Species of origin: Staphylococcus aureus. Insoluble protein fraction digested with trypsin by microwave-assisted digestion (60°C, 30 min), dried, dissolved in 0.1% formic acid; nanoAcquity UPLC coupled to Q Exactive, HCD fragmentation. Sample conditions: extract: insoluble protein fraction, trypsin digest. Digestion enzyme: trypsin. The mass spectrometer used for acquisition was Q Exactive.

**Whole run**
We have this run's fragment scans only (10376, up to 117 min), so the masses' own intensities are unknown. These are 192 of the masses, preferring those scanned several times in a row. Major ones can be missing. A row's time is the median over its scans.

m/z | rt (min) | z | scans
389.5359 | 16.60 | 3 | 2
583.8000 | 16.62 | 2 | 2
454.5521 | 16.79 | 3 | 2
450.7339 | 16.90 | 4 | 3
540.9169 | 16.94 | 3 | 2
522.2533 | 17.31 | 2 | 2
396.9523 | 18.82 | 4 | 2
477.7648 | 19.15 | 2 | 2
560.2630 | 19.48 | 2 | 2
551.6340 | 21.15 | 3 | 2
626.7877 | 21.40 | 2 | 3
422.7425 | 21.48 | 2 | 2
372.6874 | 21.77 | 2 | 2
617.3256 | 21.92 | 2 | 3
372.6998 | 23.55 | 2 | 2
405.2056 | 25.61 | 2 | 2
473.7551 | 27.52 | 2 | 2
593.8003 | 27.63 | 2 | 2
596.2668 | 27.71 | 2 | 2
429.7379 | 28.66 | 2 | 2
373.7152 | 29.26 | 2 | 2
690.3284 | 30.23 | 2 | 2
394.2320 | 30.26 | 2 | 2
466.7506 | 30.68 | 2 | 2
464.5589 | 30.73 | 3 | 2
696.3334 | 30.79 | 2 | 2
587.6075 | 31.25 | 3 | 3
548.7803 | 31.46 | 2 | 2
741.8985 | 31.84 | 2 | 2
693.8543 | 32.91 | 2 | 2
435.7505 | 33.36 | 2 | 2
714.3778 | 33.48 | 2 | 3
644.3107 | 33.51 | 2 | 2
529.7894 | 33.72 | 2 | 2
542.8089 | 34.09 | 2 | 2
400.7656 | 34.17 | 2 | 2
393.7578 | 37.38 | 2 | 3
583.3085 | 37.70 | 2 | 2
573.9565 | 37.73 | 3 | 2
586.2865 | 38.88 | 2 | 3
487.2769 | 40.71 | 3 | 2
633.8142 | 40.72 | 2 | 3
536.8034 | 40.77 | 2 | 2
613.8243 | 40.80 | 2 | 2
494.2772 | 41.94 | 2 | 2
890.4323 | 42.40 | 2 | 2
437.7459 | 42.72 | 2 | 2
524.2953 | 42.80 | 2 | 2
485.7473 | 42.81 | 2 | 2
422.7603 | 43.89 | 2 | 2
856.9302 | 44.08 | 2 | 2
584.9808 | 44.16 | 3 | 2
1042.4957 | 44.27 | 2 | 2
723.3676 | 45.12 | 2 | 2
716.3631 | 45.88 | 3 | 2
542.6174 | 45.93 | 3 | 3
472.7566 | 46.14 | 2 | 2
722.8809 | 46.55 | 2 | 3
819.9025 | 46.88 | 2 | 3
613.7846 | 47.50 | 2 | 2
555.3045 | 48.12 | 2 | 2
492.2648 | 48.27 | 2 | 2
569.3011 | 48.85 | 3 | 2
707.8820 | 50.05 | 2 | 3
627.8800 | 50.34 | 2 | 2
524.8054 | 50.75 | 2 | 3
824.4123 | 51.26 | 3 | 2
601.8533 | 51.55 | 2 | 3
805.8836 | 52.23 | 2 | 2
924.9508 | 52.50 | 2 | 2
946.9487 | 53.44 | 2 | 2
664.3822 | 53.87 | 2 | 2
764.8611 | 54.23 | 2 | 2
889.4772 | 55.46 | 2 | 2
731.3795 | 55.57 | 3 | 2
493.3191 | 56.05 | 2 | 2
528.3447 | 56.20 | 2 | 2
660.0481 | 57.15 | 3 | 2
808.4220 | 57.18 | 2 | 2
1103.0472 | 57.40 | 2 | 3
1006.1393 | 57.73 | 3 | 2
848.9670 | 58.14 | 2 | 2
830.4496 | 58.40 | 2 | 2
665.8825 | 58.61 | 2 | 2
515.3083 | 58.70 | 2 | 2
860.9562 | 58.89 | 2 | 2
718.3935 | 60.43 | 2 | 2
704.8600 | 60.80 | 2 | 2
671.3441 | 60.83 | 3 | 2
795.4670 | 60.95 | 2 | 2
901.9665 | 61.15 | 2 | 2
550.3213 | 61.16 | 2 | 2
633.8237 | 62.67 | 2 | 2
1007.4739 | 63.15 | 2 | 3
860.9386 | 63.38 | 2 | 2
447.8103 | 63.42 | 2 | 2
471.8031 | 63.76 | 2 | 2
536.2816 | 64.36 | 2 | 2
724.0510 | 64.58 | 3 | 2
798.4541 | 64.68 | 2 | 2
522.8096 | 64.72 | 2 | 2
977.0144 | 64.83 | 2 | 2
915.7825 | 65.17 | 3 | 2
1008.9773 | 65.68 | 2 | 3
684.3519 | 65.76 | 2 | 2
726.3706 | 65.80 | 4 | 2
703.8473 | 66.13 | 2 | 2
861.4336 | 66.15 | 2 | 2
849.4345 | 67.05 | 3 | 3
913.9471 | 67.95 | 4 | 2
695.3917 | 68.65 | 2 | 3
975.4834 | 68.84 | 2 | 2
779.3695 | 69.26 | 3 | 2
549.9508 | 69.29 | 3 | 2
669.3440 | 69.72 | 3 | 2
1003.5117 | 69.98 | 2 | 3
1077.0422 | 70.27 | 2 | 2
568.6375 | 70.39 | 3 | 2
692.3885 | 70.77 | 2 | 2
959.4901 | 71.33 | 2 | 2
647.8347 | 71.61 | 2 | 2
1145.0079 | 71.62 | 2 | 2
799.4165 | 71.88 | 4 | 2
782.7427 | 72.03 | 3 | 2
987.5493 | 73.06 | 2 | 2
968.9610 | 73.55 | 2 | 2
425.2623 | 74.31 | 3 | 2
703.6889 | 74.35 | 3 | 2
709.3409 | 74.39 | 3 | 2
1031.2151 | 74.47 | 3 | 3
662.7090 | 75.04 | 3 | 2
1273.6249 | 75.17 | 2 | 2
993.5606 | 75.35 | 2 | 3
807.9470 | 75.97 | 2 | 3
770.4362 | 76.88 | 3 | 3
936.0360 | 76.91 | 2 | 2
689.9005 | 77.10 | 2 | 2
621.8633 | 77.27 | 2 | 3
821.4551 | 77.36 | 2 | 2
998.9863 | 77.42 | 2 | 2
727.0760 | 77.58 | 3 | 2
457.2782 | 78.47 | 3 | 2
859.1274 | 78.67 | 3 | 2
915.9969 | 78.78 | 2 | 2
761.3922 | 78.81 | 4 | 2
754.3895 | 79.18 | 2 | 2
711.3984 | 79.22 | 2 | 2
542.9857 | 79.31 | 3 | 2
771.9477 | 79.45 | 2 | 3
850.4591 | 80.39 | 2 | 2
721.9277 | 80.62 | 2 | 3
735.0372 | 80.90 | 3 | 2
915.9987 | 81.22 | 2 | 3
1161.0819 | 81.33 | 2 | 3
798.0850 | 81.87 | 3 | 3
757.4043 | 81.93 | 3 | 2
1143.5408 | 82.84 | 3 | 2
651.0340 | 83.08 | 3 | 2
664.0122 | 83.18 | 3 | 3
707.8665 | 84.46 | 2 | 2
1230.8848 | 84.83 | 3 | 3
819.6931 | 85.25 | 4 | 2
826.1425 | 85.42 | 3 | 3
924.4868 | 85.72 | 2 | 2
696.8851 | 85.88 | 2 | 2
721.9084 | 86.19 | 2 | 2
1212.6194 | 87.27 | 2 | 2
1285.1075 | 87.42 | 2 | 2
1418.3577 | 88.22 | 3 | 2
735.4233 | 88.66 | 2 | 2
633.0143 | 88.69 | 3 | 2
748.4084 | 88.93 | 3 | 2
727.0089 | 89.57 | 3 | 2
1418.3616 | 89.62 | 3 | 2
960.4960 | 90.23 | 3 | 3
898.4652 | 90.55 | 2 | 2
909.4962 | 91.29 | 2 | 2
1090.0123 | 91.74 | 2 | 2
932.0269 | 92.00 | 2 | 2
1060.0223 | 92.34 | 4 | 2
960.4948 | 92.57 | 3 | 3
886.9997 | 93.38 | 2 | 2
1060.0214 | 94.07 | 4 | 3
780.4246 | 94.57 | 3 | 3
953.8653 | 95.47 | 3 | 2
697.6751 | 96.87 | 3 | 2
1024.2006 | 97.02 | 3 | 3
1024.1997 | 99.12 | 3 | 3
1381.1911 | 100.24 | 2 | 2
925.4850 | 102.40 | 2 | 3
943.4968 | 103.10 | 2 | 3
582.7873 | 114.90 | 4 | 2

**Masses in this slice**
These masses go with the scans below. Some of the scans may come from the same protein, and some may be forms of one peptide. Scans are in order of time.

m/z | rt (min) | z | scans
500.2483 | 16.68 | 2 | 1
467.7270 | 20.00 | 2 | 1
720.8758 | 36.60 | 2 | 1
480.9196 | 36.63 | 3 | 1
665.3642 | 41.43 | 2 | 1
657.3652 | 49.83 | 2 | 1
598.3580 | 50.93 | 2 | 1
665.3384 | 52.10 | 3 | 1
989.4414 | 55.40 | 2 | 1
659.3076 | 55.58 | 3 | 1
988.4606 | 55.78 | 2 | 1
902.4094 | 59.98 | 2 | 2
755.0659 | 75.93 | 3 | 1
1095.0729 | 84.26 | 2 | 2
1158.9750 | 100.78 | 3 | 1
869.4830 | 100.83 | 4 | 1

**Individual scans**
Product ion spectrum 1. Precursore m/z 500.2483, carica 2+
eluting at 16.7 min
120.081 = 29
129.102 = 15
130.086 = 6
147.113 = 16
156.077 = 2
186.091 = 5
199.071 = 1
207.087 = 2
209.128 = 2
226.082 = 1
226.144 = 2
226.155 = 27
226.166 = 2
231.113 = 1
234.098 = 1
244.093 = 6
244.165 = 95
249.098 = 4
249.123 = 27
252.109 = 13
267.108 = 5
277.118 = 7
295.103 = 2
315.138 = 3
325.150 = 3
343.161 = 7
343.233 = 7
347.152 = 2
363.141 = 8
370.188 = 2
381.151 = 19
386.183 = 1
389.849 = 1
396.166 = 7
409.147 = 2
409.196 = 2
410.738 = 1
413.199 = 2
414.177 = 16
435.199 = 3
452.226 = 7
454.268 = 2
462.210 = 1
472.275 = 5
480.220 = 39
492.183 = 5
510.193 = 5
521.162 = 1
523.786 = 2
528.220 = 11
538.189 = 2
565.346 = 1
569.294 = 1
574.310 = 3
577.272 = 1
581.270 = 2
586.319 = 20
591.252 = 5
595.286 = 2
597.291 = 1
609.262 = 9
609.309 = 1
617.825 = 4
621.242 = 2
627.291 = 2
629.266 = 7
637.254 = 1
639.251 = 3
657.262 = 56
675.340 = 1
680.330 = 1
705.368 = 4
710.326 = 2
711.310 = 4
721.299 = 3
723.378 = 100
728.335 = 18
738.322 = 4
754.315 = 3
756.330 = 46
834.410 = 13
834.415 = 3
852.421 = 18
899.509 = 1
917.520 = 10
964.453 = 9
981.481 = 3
Fragment matches: y6+ = 723.378 | y2+ = 244.165 | b5+ = 657.262 | b6+ = 756.330 | HNEV internal = 480.220 | imm. F = 120.081 | y2-H2O+ = 226.155 | a2+ = 249.123 | y5+ = 586.319 | EHN internal = 381.151 | y7+ = 852.421 | a6+ = 728.335 | b3+ = 414.177 | y1+ = 147.113 | y1-H2O+ = 129.102 | y7-H2O+ = 834.410 | HN internal = 252.109 | b4+ = 528.220 | EHN-H2O internal = 363.141 | b2+ = 277.118 | y3+ = 343.233 | a5+ = 629.266 | b3-H2O+ = 396.166 | NEV internal = 343.161 | y1-NH3+ = 130.086 | NE internal = 244.093 | EH internal = 267.108 | EHNE internal = 510.193 | y4+ = 472.275 | b6-H2O+ = 738.322 | EH-H2O internal = 249.098 | y6-H2O+ = 705.368 | NEV-H2O internal = 325.150 | b5-H2O+ = 639.251 | y4-H2O+ = 454.268 | y5-NH3+ = 569.294 | a3+ = 386.183 | NE-H2O internal = 226.082
Candidate: FEHNEVPK [secure]
Source protein: ATP synthase subunit beta (atpD, P63679)

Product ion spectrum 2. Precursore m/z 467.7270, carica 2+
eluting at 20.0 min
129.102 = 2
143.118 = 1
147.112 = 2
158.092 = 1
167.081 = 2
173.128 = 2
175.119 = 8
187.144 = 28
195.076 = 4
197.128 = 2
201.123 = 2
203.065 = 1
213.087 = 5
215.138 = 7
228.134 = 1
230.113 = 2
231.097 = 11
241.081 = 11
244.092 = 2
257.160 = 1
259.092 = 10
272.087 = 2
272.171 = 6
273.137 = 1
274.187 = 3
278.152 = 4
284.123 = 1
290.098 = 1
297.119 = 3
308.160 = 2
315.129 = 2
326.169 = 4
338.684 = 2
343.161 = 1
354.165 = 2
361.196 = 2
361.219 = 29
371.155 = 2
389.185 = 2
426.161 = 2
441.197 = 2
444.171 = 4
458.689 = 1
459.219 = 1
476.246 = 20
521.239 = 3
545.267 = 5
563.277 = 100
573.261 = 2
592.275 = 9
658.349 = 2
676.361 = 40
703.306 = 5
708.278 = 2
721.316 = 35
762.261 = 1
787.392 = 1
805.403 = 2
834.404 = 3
Fragment matches: y5+ = 563.277 | y6+ = 676.361 | y3+ = 361.219 | y4+ = 476.246 | b2-H2O+ = 241.081 | a2+ = 231.097 | b2+ = 259.092 | y1+ = 175.119 | y5-H2O+ = 545.267 | y2+ = 274.187 | y7+ = 805.403 | IS internal = 201.123 | y6++ = 338.684 | SDS-H2O internal = 272.087 | IS-CO internal = 173.128 | b3-H2O+ = 354.165 | y4-NH3++ = 230.113 | y6-H2O+ = 658.349 | b4-H2O+ = 441.197 | SD internal = 203.065 | SDS internal = 290.098 | y7-H2O+ = 787.392 | y2-NH3+ = 257.160 | y5-H2O++ = 273.137 | y1-NH3+ = 158.092
Candidate: EEISDSVR [secure]
Source protein: ATP synthase subunit beta (atpD, P63679)

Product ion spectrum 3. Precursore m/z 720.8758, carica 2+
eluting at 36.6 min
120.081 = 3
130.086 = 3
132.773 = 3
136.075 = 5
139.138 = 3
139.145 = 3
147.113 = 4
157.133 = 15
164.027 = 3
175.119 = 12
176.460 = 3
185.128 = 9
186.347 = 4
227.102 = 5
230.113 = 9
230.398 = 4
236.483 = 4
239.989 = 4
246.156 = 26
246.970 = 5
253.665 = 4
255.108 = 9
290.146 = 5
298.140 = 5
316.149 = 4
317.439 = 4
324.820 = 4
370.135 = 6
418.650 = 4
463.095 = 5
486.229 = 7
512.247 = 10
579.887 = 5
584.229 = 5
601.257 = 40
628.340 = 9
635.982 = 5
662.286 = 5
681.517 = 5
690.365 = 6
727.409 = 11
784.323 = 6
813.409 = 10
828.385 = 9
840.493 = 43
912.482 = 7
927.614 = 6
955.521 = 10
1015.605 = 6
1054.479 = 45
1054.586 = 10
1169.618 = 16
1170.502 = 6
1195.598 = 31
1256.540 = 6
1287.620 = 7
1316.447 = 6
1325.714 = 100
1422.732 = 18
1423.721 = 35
Fragment matches: y12+ = 1325.714 | y8+ = 840.493 | b5+ = 601.257 | b11+ = 1195.598 | y2+ = 246.156 | y11+ = 1169.618 | y1+ = 175.119 | y7+ = 727.409 | y9+ = 955.521 | b7+ = 813.409 | y5-NH3+ = 512.247 | y10+ = 1054.586 | y6+ = 628.340 | b2-NH3+ = 255.108 | b8+ = 912.482 | b4+ = 486.229 | b3-NH3+ = 370.135 | PE internal = 227.102 | PEA internal = 298.140 | b5-NH3+ = 584.229
Candidate: DRDVDIVVGPEAR [secure]
Source protein: Adenine phosphoribosyltransferase (apt, P68780)

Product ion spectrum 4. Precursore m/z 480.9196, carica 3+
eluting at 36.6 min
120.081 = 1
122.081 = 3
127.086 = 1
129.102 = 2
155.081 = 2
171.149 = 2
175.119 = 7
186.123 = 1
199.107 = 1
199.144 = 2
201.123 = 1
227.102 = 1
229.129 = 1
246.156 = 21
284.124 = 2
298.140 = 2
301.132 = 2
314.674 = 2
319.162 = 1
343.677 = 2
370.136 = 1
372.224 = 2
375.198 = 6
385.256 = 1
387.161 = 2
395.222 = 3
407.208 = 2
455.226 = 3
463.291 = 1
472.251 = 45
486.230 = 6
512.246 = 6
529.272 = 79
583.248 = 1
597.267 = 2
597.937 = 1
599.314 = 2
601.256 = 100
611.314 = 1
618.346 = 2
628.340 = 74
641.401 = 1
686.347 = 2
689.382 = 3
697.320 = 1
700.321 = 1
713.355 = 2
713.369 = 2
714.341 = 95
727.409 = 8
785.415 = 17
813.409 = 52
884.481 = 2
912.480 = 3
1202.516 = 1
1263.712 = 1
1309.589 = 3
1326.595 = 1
Same neutral mass as scan 3, in a different charge state and at about the same time. Shared peaks include scan 3's b4+, b5+, b7+, b8+, y1+, y2+, y6+ and y7+.
Fragment matches: b5+ = 601.256 | b6+ = 714.341 | y5+ = 529.272 | y6+ = 628.340 | b7+ = 813.409 | y4+ = 472.251 | y2+ = 246.156 | a7+ = 785.415 | y7+ = 727.409 | y1+ = 175.119 | y3+ = 375.198 | b4+ = 486.230 | y5-NH3+ = 512.246 | y4-NH3+ = 455.226 | b8+ = 912.480 | a8+ = 884.481 | a6+ = 686.347 | GP internal = 155.081 | VV-CO internal = 171.149 | b3+ = 387.161 | PEA internal = 298.140 | GPE internal = 284.124 | b5++ = 301.132 | y6++ = 314.674 | b7++ = 407.208 | VV internal = 199.144 | b3-NH3+ = 370.136 | y6-NH3+ = 611.314 | PE internal = 227.102 | y2-NH3+ = 229.129 | GP-CO internal = 127.086 | PE-CO internal = 199.107 | b5-H2O+ = 583.248 | b6-NH3+ = 697.320
Candidate: DRDVDIVVGPEAR [secure]
Source protein: Adenine phosphoribosyltransferase (apt, P68780)

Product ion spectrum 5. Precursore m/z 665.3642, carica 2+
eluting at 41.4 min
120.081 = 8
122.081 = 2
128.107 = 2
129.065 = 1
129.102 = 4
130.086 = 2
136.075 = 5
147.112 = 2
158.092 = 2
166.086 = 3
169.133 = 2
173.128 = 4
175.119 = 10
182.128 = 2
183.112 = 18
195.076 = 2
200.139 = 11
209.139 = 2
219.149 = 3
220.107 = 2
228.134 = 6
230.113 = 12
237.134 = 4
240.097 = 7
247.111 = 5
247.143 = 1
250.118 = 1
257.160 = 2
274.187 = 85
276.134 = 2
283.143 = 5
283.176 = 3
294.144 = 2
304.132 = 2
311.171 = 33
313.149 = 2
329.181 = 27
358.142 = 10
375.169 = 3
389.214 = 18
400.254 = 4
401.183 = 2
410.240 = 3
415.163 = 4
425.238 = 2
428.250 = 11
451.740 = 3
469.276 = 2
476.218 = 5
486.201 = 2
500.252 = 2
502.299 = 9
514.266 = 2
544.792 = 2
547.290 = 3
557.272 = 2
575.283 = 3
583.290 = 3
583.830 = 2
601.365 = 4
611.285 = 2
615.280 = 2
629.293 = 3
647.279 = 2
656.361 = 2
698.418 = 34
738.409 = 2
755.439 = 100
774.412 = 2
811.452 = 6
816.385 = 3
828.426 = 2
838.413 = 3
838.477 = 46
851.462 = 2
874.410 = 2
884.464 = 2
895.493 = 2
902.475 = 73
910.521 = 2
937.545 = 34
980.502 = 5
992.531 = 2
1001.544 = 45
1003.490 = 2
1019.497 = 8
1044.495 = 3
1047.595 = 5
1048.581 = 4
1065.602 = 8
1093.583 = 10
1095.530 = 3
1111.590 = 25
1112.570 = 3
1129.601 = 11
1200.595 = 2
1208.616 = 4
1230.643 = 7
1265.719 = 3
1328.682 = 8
Fragment matches: y7+ = 755.439 | y2+ = 274.187 | y8+ = 902.475 | y8-CH4SO+ = 838.477 | y9+ = 1001.544 | y6+ = 698.418 | y9-CH4SO+ = 937.545 | b3-H2O+ = 311.171 | b3+ = 329.181 | y10-H2O+ = 1111.590 | b2-H2O+ = 183.112 | y3+ = 389.214 | TQ internal = 230.113 | QV-CO internal = 200.139 | y10+ = 1129.601 | b4+ = 428.250 | y1+ = 175.119 | y4+ = 502.299 | y10-CH4SO+ = 1065.602 | y11+ = 1230.643 | QV internal = 228.134 | TQVM[Oxidation] internal = 476.218 | VM[Oxidation] internal = 247.111 | a2+ = 173.128 | y5+ = 601.365 | a4+ = 400.254 | QVM[Oxidation] internal = 375.169 | b5+ = 575.283 | y10-NH3+ = 1112.570 | y8++ = 451.740 | b4-H2O+ = 410.240 | a5+ = 547.290 | y2-NH3+ = 257.160 | VM[Oxidation]G internal = 304.132 | y1-NH3+ = 158.092 | y8-H2O+ = 884.464 | b5-H2O+ = 557.272 | b8+ = 828.426 | prec-H2O++ = 656.361 | y7-NH3+ = 738.409 | b6-NH3+ = 615.280 | VM[Oxidation]GP internal = 401.183 | PVID internal = 425.238
Candidate: VTQVM[Oxidation]GPVIDVR [secure]
Source protein: ATP synthase subunit beta (atpD, P63679)

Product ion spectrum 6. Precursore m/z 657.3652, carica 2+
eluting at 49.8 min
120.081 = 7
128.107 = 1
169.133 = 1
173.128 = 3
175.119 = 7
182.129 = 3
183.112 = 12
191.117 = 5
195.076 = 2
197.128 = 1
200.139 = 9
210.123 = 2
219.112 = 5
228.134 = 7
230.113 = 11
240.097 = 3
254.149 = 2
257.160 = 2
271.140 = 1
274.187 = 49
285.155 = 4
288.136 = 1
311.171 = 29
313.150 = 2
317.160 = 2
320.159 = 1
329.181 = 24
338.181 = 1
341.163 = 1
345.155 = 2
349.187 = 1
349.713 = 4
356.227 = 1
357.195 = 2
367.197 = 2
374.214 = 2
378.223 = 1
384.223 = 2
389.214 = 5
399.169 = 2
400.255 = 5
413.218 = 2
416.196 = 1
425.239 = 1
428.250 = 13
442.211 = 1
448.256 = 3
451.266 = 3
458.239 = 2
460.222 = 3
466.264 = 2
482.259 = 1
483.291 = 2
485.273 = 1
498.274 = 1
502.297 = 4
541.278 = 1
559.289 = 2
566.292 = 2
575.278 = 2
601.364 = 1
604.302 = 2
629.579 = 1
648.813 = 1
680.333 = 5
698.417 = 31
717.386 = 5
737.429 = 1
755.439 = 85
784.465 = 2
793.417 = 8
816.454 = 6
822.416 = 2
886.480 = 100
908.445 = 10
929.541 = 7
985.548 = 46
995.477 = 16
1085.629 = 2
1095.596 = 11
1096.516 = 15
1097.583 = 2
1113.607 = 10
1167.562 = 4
Against scan 5, the neutral mass is about 16.00 Da lighter. Shared peaks include that scan's b4+, y1+, y2+, y3+, y4+, y5+, y6+ and y7+. Moved by the same mass: scan 5's b5+ to 559.289, y8+ to 886.480, y9+ to 985.548, y10+ to 1113.607.
Fragment matches: y8+ = 886.480 | y7+ = 755.439 | y2+ = 274.187 | y9+ = 985.548 | y6+ = 698.417 | b3-H2O+ = 311.171 | b3+ = 329.181 | b4+ = 428.250 | b2-H2O+ = 183.112 | TQ internal = 230.113 | y10-H2O+ = 1095.596 | y10+ = 1113.607 | QV-CO internal = 200.139 | y1+ = 175.119 | QV internal = 228.134 | y3+ = 389.214 | a4+ = 400.255 | y6++ = 349.713 | y4+ = 502.297 | a2+ = 173.128 | TQVM internal = 460.222 | b5+ = 559.289 | GPV internal = 254.149 | y2-NH3+ = 257.160 | y5+ = 601.364 | PVID internal = 425.239 | b5-H2O+ = 541.278 | y4-NH3+ = 485.273 | PV-CO internal = 169.133 | y7-H2O+ = 737.429 | QVMG internal = 416.196 | VMG internal = 288.136 | PV internal = 197.128 | y7++ = 378.223
Candidate: VTQVMGPVIDVR [secure]
Source protein: ATP synthase subunit beta (atpD, P63679)
Probably mixed in: FATSDLNDLYR [z=2] - b2+ = 219.112 | b3+ = 320.159 | y2+ = 338.181 | y3+ = 451.266 | y4+ = 566.292 | y5+ = 680.333 | y6+ = 793.417 | y7+ = 908.445 | y8+ = 995.477 | y10+ = 1167.562

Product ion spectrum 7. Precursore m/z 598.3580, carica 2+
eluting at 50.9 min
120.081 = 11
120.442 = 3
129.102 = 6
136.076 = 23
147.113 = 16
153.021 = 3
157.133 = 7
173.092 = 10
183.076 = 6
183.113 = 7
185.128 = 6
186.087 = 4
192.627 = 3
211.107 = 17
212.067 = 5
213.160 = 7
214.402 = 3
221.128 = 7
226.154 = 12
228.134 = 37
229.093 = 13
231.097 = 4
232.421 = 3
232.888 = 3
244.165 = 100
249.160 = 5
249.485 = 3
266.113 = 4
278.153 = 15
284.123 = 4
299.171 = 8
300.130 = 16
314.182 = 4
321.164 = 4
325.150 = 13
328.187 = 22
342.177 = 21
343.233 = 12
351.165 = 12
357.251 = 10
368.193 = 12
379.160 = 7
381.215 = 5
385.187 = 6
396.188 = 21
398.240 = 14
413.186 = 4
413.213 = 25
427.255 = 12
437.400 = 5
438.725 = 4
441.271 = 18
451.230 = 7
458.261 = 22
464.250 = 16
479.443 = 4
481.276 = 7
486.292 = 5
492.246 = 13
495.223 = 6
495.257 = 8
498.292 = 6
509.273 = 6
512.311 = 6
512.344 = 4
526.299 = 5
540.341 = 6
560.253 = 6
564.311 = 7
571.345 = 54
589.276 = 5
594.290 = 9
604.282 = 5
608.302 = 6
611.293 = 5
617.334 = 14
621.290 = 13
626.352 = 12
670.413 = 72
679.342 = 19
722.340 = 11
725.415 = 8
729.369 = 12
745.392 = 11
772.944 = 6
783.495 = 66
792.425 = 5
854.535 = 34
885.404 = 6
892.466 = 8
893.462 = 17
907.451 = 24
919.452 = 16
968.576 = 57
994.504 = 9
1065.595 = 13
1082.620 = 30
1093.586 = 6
Fragment matches: y2+ = 244.165 | y6+ = 670.413 | y7+ = 783.495 | y9+ = 968.576 | y5+ = 571.345 | b2+ = 228.134 | y8+ = 854.535 | y10+ = 1082.620 | b4+ = 413.213 | VID internal = 328.187 | y4+ = 458.261 | b3+ = 342.177 | b4-NH3+ = 396.188 | LVID internal = 441.271 | b2-NH3+ = 211.107 | NNA internal = 300.130 | y1+ = 147.113 | NALV internal = 398.240 | y10-NH3+ = 1065.595 | NN internal = 229.093 | b3-NH3+ = 325.150 | VIDV internal = 427.255 | y3+ = 343.233 | y2-H2O+ = 226.154 | NAL internal = 299.171 | LV internal = 213.160 | AL-CO internal = 157.133 | b5-NH3+ = 509.273 | y1-H2O+ = 129.102 | AL internal = 185.128 | b5+ = 526.299 | a3+ = 314.182 | NA internal = 186.087
Candidate: INNALVIDVPK [secure]
Source protein: ATP synthase subunit beta (atpD, P63679)

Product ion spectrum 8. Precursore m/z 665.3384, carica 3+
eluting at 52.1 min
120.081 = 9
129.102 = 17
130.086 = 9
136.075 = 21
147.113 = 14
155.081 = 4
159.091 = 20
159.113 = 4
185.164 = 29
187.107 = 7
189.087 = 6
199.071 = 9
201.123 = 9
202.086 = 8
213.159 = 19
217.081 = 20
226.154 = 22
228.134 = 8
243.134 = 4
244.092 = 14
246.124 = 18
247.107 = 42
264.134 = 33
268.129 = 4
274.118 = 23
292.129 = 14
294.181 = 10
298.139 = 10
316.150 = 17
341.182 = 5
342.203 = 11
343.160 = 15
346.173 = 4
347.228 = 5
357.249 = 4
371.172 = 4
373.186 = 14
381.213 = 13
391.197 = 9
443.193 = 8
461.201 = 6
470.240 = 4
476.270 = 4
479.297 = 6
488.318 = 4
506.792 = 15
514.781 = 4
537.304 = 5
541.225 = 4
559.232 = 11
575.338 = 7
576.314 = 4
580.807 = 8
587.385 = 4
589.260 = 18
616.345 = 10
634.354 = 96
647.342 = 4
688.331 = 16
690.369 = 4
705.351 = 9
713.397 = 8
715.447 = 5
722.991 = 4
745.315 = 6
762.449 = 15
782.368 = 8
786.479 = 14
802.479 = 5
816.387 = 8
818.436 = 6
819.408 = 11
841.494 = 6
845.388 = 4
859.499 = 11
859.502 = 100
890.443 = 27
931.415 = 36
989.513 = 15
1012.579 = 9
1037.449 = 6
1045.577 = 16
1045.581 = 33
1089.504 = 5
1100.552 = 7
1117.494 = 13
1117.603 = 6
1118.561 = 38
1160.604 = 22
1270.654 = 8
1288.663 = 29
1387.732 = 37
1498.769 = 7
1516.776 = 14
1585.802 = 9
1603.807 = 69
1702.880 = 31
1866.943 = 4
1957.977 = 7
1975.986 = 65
Fragment matches: y8+ = 859.502 | y6+ = 634.354 | y14+ = 1603.807 | y12+ = 1387.732 | b8-H2O+ = 931.415 | y9+ = 1045.581 | a2+ = 264.134 | y15+ = 1702.880 | y11+ = 1288.663 | b2-H2O+ = 274.118 | PK internal = 226.154 | y10+ = 1160.604 | imm. Y = 136.075 | imm. W = 159.091 | SE internal = 217.081 | b5-H2O+ = 589.260 | VSE internal = 316.150 | y1-H2O+ = 129.102 | b6-H2O+ = 688.331 | VQD internal = 343.160 | y7+ = 762.449 | y1+ = 147.113 | b3-H2O+ = 373.186 | y13+ = 1516.776 | QD internal = 244.092 | b2+ = 292.129 | b9-H2O+ = 1117.494 | y3+ = 381.213 | VSE-H2O internal = 298.139 | y2+ = 294.181 | y6-H2O+ = 616.345 | SE-H2O internal = 199.071 | imm. F = 120.081 | y14-H2O+ = 1585.802 | y1-NH3+ = 130.086 | b3+ = 391.197 | VQ internal = 228.134 | y11-H2O+ = 1270.654 | y10++ = 580.807 | b7-H2O+ = 816.387 | VS internal = 187.107 | y13-H2O+ = 1498.769 | SE-CO internal = 189.087 | PKPGV internal = 479.297 | b4-NH3+ = 461.201 | y8-H2O+ = 841.494 | y5+ = 537.304 | PGVS internal = 341.182 | PG internal = 155.081 | y9-NH3++ = 514.781 | VS-CO internal = 159.113
Candidate: QYVSEVQDWPKPGVSFK [secure]
Source protein: Adenine phosphoribosyltransferase (apt, P68780)

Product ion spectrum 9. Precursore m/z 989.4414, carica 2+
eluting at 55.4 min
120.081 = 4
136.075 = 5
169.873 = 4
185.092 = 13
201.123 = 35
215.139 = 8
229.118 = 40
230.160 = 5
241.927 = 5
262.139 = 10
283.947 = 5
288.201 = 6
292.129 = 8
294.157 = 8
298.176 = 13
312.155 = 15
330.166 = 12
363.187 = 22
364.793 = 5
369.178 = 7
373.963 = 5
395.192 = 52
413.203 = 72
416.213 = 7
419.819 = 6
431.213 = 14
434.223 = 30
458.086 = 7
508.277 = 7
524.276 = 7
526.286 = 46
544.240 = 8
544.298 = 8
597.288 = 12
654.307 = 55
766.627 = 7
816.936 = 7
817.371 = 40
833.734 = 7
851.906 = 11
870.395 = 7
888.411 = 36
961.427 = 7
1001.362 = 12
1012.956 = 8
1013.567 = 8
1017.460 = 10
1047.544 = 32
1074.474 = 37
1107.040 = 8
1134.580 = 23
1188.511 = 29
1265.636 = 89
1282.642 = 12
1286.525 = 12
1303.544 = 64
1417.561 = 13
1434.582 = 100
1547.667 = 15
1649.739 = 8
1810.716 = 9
Fragment matches: y13+ = 1434.582 | b4-H2O+ = 413.203 | y12+ = 1303.544 | y6+ = 654.307 | b5-H2O+ = 526.286 | y7+ = 817.371 | b2+ = 229.118 | y10+ = 1074.474 | y8+ = 888.411 | a2+ = 201.123 | y4+ = 434.223 | y11+ = 1188.511 | y3+ = 363.187 | b3-H2O+ = 312.155 | y14+ = 1547.667 | b4+ = 431.213 | y13-NH3+ = 1417.561 | y12-NH3+ = 1286.525 | y5+ = 597.288 | b3+ = 330.166 | y9+ = 1017.460 | y2+ = 262.139 | IT internal = 215.139 | b5+ = 544.298 | AYG internal = 292.129 | y4-H2O+ = 416.213 | b9+ = 961.427 | y8-H2O+ = 870.395 | imm. Y = 136.075
Candidate: DITTIMDNGEAYGYATDK [secure]
Source protein: Adenine phosphoribosyltransferase (apt, P68780)

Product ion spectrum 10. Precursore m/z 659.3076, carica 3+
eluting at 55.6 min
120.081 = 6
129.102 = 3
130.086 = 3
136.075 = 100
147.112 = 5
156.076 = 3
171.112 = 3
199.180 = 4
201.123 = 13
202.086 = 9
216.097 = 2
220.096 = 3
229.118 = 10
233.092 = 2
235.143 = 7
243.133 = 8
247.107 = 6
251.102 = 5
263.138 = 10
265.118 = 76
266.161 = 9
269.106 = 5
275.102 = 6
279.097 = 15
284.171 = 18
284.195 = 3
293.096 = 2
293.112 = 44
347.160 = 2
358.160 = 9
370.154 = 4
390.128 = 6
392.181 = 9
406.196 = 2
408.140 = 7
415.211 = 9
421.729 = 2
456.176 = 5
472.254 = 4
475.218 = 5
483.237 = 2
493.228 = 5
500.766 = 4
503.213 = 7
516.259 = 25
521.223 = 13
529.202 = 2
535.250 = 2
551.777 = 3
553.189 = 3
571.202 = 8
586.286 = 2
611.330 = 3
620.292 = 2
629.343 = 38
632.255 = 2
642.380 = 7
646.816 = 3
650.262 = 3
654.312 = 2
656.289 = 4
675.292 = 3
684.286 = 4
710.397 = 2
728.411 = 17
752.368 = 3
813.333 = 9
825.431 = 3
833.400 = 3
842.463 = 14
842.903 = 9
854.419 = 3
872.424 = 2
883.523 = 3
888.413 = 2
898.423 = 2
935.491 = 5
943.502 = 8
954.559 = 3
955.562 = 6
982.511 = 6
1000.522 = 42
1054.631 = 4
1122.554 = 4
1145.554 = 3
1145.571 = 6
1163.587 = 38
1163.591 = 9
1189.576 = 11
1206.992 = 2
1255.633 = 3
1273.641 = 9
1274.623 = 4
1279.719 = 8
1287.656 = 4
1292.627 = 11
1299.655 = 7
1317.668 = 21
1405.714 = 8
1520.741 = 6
Fragment matches: imm. Y = 136.075 | a2+ = 265.118 | b2+ = 293.112 | y9+ = 1000.522 | y5+ = 629.343 | y10+ = 1163.587 | y4+ = 516.259 | y2+ = 284.171 | y6+ = 728.411 | YD internal = 279.097 | EYDL internal = 521.223 | DL-CO internal = 201.123 | y11+ = 1292.627 | DL internal = 229.118 | y3+ = 415.211 | DLE internal = 358.160 | y2-H2O+ = 266.161 | b6+ = 813.333 | YDL internal = 392.181 | b4+ = 571.202 | LE internal = 243.133 | y8+ = 943.502 | y12+ = 1405.714 | EYD internal = 408.140 | EYD-H2O internal = 390.128 | y10-H2O+ = 1145.571 | y13+ = 1520.741 | y9-H2O+ = 982.511 | b2-H2O+ = 275.102 | YD-CO internal = 251.102 | MH internal = 269.106 | b3+ = 456.176 | y1+ = 147.112 | y9++ = 500.766 | TMH internal = 370.154 | y11-H2O+ = 1274.623 | a5+ = 656.289 | y8++ = 472.254 | b5+ = 684.286 | y11++ = 646.816 | y14-H2O++ = 833.400 | y5-H2O+ = 611.330 | b4-H2O+ = 553.189 | y7-NH3+ = 825.431 | y1-H2O+ = 129.102 | y1-NH3+ = 130.086 | TN internal = 216.097 | y7++ = 421.729 | LTMH internal = 483.237 | LEY internal = 406.196 | y6-H2O+ = 710.397
Candidate: YEYDLEYGTNVLTMHK [secure]
Source protein: Adenine phosphoribosyltransferase (apt, P68780)

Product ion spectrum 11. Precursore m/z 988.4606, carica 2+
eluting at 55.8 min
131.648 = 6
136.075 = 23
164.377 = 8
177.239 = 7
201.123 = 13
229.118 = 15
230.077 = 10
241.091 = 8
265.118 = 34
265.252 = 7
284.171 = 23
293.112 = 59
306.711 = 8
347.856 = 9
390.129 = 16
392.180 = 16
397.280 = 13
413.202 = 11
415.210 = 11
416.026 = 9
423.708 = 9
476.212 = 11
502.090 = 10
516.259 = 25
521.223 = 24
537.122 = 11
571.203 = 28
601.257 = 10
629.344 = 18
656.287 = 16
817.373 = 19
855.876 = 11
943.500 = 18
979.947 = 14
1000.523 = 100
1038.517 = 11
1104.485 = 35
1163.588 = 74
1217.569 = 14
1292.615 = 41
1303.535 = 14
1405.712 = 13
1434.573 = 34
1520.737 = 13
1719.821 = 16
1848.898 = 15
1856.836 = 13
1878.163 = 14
The same neutral mass as scan 10, at another charge and at about the same time. Shared peaks include that scan's y3+, y4+, y5+, y8+, y9+, y10+, y12+ and y13+.
Fragment matches: y9+ = 1000.523 | y10+ = 1163.588 | b2+ = 293.112 | a2+ = 265.118 | b4+ = 571.203 | y4+ = 516.259 | EYDL internal = 521.223 | y2+ = 284.171 | imm. Y = 136.075 | y5+ = 629.344 | y8+ = 943.500 | YDL internal = 392.180 | DL internal = 229.118 | prec-NH3++ = 979.947 | y12+ = 1405.712 | DL-CO internal = 201.123 | y13+ = 1520.737 | y3+ = 415.210
Candidate: YEYDLEYGTNVLTMHK [secure]
Source protein: Adenine phosphoribosyltransferase (apt, P68780)

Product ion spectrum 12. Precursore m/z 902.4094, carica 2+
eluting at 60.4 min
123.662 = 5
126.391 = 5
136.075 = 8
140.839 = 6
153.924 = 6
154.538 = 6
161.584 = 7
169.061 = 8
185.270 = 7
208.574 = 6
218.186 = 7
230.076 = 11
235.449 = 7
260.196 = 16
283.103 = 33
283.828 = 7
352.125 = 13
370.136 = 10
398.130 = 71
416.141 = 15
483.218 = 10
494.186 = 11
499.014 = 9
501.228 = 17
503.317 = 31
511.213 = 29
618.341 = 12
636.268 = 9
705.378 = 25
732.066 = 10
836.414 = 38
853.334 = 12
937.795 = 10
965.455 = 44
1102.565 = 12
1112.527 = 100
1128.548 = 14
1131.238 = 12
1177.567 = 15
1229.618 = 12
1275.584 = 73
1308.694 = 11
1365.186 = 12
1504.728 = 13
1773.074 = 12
Fragment matches: y10+ = 1112.527 | y11+ = 1275.584 | b4-H2O+ = 398.130 | y9+ = 965.455 | y8+ = 836.414 | b3-H2O+ = 283.103 | y5+ = 503.317 | b5-H2O+ = 511.213 | y7+ = 705.378 | y2+ = 260.196 | b4+ = 416.141 | y6+ = 618.341 | ND internal = 230.076 | b2-H2O+ = 169.061 | imm. Y = 136.075
Candidate: EGNDLYFEMSDSGVIK [secure]
Source protein: ATP synthase subunit beta (atpD, P63679)

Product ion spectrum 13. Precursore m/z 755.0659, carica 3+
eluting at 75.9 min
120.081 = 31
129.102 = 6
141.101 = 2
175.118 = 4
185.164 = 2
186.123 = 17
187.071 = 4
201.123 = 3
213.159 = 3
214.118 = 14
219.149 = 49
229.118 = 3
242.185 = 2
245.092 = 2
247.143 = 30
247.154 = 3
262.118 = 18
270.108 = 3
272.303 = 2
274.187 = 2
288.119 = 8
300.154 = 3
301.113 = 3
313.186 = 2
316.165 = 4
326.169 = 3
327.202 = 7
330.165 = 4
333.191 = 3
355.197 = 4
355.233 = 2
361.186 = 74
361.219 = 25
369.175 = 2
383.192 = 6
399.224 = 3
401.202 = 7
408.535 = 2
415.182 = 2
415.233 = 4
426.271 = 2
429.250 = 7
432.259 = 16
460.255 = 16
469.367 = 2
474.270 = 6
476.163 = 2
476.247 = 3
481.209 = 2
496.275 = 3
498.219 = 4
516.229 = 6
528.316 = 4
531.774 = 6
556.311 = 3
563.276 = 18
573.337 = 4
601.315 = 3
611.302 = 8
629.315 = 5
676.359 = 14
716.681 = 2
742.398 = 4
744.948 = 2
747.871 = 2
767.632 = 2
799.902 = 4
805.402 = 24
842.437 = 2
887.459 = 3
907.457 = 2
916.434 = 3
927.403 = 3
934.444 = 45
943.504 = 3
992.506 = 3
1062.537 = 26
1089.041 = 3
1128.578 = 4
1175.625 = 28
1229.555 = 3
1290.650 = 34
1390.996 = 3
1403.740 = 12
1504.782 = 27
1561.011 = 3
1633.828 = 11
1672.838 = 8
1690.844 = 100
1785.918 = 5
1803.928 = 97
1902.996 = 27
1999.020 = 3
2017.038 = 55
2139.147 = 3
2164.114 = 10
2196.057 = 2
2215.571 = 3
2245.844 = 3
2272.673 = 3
Relative to scan 2, this peptide measures about 1328.74 Da heavier. Recurring here: that scan's y1+, y2+, y3+, y4+, y5+, y6+ and y7+.
Fragment matches: y15+ = 1690.844 | y16+ = 1803.928 | b3+ = 361.186 | y18+ = 2017.038 | a2+ = 219.149 | y8+ = 934.444 | y11+ = 1290.650 | imm. F = 120.081 | b2+ = 247.143 | y10+ = 1175.625 | y13+ = 1504.782 | y9+ = 1062.537 | y3+ = 361.219 | y7+ = 805.402 | y5+ = 563.276 | FN internal = 262.118 | NV-CO internal = 186.123 | b4+ = 460.255 | a4+ = 432.259 | y6+ = 676.359 | NV internal = 214.118 | y12+ = 1403.740 | y14+ = 1633.828 | y19+ = 2164.114 | GET internal = 288.119 | y15-H2O+ = 1672.838 | LGET internal = 401.202 | NVL internal = 327.202 | y9++ = 531.774 | FNVL internal = 474.270 | y16-H2O+ = 1785.918 | y1+ = 175.118 | b5+ = 573.337 | TID internal = 330.165 | GE internal = 187.071 | VLGE internal = 399.224 | IS internal = 201.123 | y4+ = 476.247 | y18-H2O+ = 1999.020 | VL internal = 213.159 | LGE internal = 300.154 | GET-H2O internal = 270.108 | b5-NH3+ = 556.311 | a3+ = 333.191 | ID internal = 229.118 | y8-H2O+ = 916.434 | b8-H2O+ = 842.437 | y2+ = 274.187 | VL-CO internal = 185.164 | LK internal = 242.185
Candidate: VFNVLGETIDLKEEISDSVR [secure]
Source protein: ATP synthase subunit beta (atpD, P63679)

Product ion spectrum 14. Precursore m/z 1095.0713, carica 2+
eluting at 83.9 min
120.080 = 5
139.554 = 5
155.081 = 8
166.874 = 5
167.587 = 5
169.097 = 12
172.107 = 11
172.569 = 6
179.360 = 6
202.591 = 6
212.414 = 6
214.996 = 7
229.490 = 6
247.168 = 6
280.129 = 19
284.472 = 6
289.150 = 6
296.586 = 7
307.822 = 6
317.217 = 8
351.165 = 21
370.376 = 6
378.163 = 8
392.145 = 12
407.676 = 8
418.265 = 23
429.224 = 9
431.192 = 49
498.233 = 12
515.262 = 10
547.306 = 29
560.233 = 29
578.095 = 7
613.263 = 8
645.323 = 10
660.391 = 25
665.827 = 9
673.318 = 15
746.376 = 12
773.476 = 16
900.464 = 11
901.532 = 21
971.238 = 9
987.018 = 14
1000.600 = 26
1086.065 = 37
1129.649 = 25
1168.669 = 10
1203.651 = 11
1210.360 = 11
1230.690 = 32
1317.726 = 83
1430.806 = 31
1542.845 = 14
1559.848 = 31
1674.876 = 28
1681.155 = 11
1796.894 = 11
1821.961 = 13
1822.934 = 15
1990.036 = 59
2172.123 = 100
Fragment matches: y12+ = 1317.726 | y18+ = 1990.036 | PAFD internal = 431.192 | prec-H2O++ = 1086.065 | y11+ = 1230.690 | y14+ = 1559.848 | y13+ = 1430.806 | PAFDE internal = 560.233 | y5+ = 547.306 | y15+ = 1674.876 | y9+ = 1000.600 | y6+ = 660.391 | y10+ = 1129.649 | y4+ = 418.265 | b4-NH3+ = 351.165 | y8+ = 901.532 | b3-NH3+ = 280.129 | y7+ = 773.476 | PAFDEL internal = 673.318 | y16+ = 1821.961 | FDE internal = 392.145 | AP internal = 169.097 | b5-NH3+ = 498.233 | a2+ = 172.107 | b5+ = 515.262 | y3+ = 317.217 | b6-NH3+ = 613.263 | imm. F = 120.080
Candidate: QAPAFDELSTEVQILETGIK [secure]
Source protein: ATP synthase subunit beta (atpD, P63679)

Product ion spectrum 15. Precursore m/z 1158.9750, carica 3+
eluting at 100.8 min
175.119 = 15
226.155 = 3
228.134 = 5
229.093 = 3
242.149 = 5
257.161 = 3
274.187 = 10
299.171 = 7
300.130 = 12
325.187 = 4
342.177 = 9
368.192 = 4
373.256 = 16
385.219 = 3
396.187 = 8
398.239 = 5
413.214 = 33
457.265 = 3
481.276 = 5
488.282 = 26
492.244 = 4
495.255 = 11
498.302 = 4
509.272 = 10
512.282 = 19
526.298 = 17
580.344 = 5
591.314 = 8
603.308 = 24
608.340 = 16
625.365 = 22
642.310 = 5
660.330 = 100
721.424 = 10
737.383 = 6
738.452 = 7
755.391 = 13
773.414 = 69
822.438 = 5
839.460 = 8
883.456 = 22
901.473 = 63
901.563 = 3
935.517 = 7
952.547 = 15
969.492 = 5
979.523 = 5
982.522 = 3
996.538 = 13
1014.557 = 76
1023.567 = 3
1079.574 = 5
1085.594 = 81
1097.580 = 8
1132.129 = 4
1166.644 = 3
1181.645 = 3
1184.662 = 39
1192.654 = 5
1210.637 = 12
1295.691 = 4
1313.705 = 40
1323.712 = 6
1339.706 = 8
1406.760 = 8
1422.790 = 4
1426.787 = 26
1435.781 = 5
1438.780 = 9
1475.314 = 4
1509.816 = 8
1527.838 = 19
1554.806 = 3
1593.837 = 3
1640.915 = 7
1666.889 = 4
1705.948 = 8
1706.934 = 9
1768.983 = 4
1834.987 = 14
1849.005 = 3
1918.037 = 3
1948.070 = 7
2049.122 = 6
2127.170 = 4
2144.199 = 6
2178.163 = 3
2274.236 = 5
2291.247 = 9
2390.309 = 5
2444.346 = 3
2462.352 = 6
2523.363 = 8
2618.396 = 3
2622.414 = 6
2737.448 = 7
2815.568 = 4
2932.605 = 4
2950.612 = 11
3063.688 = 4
Against scan 7, the neutral mass is about 2279.20 Da heavier. The peaks in common include that scan's b2+, b3+, b4+ and b5+. Moved by the same mass: that scan's y2+ to 2523.363 (y23+ here), y3+ to 2622.414 (y24+ here), y4+ to 2737.448 (y25+ here).
Fragment matches: y6+ = 660.330 | y10+ = 1085.594 | y9+ = 1014.557 | y7+ = 773.414 | y8+ = 901.473 | y12+ = 1313.705 | y11+ = 1184.662 | b4+ = 413.214 | y4+ = 488.282 | y13+ = 1426.787 | y5+ = 603.308 | y8-H2O+ = 883.456 | b6+ = 625.365 | y14+ = 1527.838 | b5+ = 526.298 | y3+ = 373.256 | b6-NH3+ = 608.340 | b9+ = 952.547 | y1+ = 175.119 | b17+ = 1834.987 | y9-H2O+ = 996.538 | NNA internal = 300.130 | b5-NH3+ = 509.272 | b7-NH3+ = 721.424 | y2+ = 274.187 | b21+ = 2291.247 | b3+ = 342.177 | b16+ = 1706.934 | y23+ = 2523.363 | b4-NH3+ = 396.187 | y14-H2O+ = 1509.816 | b9-NH3+ = 935.517 | y25+ = 2737.448 | b18+ = 1948.070 | y15+ = 1640.915 | b7+ = 738.452 | NAL internal = 299.171 | b20-H2O+ = 2144.199 | y24+ = 2622.414 | b19+ = 2049.122 | IQ internal = 242.149 | b21-NH3+ = 2274.236 | NALV internal = 398.239 | PKEEGT internal = 642.310 | b11-H2O++ = 580.344 | b2+ = 228.134 | b13+ = 1435.781 | b22+ = 2390.309 | y16+ = 1768.983 | b26+ = 2815.568 | y12-H2O+ = 1295.691 | y27-NH3+ = 2932.605 | y27++ = 1475.314 | a5+ = 498.302 | PK internal = 226.155 | NN internal = 229.093 | y11-H2O+ = 1166.644 | LTLE internal = 457.265 | b15+ = 1593.837 | a4+ = 385.219 | y2-NH3+ = 257.161 | b23-NH3+ = 2444.346
Candidate: INNALVIDVPKEEGTIQLTLEVALQLGDDVVR [secure]
Source protein: ATP synthase subunit beta (atpD, P63679)

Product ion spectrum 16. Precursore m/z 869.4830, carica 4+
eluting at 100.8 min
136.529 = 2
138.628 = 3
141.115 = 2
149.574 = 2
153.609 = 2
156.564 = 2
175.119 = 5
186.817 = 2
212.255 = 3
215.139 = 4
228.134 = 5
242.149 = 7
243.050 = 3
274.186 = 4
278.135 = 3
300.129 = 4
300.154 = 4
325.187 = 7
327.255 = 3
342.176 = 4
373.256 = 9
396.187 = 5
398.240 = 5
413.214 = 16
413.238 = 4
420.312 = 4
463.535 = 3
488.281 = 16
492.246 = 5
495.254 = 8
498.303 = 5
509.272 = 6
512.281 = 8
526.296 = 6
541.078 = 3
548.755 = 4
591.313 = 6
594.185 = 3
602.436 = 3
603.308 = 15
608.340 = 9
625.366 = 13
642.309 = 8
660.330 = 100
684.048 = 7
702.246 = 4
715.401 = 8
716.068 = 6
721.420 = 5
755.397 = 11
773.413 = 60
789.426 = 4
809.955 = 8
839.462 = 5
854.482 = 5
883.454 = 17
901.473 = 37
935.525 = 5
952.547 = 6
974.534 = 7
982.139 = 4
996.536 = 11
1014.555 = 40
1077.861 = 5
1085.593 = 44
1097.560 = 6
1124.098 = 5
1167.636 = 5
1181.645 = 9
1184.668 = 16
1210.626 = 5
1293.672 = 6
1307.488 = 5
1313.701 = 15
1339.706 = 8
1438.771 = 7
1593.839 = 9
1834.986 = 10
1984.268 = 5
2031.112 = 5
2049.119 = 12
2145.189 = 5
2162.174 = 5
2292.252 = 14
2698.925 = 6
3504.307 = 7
The same neutral mass as scan 15, in a different charge state and at about the same time. Shared peaks include that scan's y5+, y6+, y7+, y8+, y9+, y10+, y11+ and y12+.
Fragment matches: y6+ = 660.330 | y7+ = 773.413 | y10+ = 1085.593 | y9+ = 1014.555 | y8+ = 901.473 | y8-H2O+ = 883.454 | b4+ = 413.214 | y4+ = 488.281 | y11+ = 1184.668 | y5+ = 603.308 | y12+ = 1313.701 | b6+ = 625.366 | b19+ = 2049.119 | y7-H2O+ = 755.397 | y9-H2O+ = 996.536 | b17+ = 1834.986 | y3+ = 373.256 | b15+ = 1593.839 | b6-NH3+ = 608.340 | PKEEGT internal = 642.309 | b18++ = 974.534 | IQ internal = 242.149 | b5-NH3+ = 509.272 | b9+ = 952.547 | b5+ = 526.296 | b2+ = 228.134 | b20-NH3+ = 2145.189 | b9-NH3+ = 935.525 | b4-NH3+ = 396.187 | a5+ = 498.303 | y11-NH3+ = 1167.636 | y1+ = 175.119 | b7-NH3+ = 721.420 | NALV internal = 398.240 | b19-H2O+ = 2031.112 | y2+ = 274.186 | b3+ = 342.176 | TI internal = 215.139 | EVA internal = 300.154 | NNA internal = 300.129 | LEVA internal = 413.238
Candidate: INNALVIDVPKEEGTIQLTLEVALQLGDDVVR [secure]
Source protein: ATP synthase subunit beta (atpD, P63679)

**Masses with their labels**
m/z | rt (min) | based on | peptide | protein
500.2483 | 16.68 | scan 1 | FEHNEVPK | atpD
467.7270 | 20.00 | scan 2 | EEISDSVR | atpD
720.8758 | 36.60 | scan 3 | DRDVDIVVGPEAR | apt
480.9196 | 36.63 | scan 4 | DRDVDIVVGPEAR | apt
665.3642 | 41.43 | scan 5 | VTQVM[Oxidation]GPVIDVR | atpD
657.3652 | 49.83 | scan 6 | VTQVMGPVIDVR | atpD
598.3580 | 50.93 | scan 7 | INNALVIDVPK | atpD
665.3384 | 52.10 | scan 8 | QYVSEVQDWPKPGVSFK | apt
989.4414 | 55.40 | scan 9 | DITTIMDNGEAYGYATDK | apt
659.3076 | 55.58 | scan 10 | YEYDLEYGTNVLTMHK | apt
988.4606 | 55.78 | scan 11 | YEYDLEYGTNVLTMHK | apt
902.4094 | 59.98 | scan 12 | EGNDLYFEMSDSGVIK | atpD
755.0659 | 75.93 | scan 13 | VFNVLGETIDLKEEISDSVR | atpD
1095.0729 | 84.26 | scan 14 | QAPAFDELSTEVQILETGIK | atpD
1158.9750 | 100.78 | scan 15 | INNALVIDVPKEEGTIQLTLEVALQLGDDVVR | atpD
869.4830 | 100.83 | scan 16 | INNALVIDVPKEEGTIQLTLEVALQLGDDVVR | atpD

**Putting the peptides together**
- Scans 1, 2, 5, 6, 7, 12, 13, 14, 15 and 16: 8 peptides of ATP synthase subunit beta (atpD, P63679). These scans cover residues 6-57, 92-111, 118-137 and 191-206 of its 470 residues.
- Scans 3, 4, 8, 9, 10 and 11: 4 peptides of Adenine phosphoribosyltransferase (apt, P68780). These scans cover residues 5-39, 46-58 and 90-105 of its 172 residues.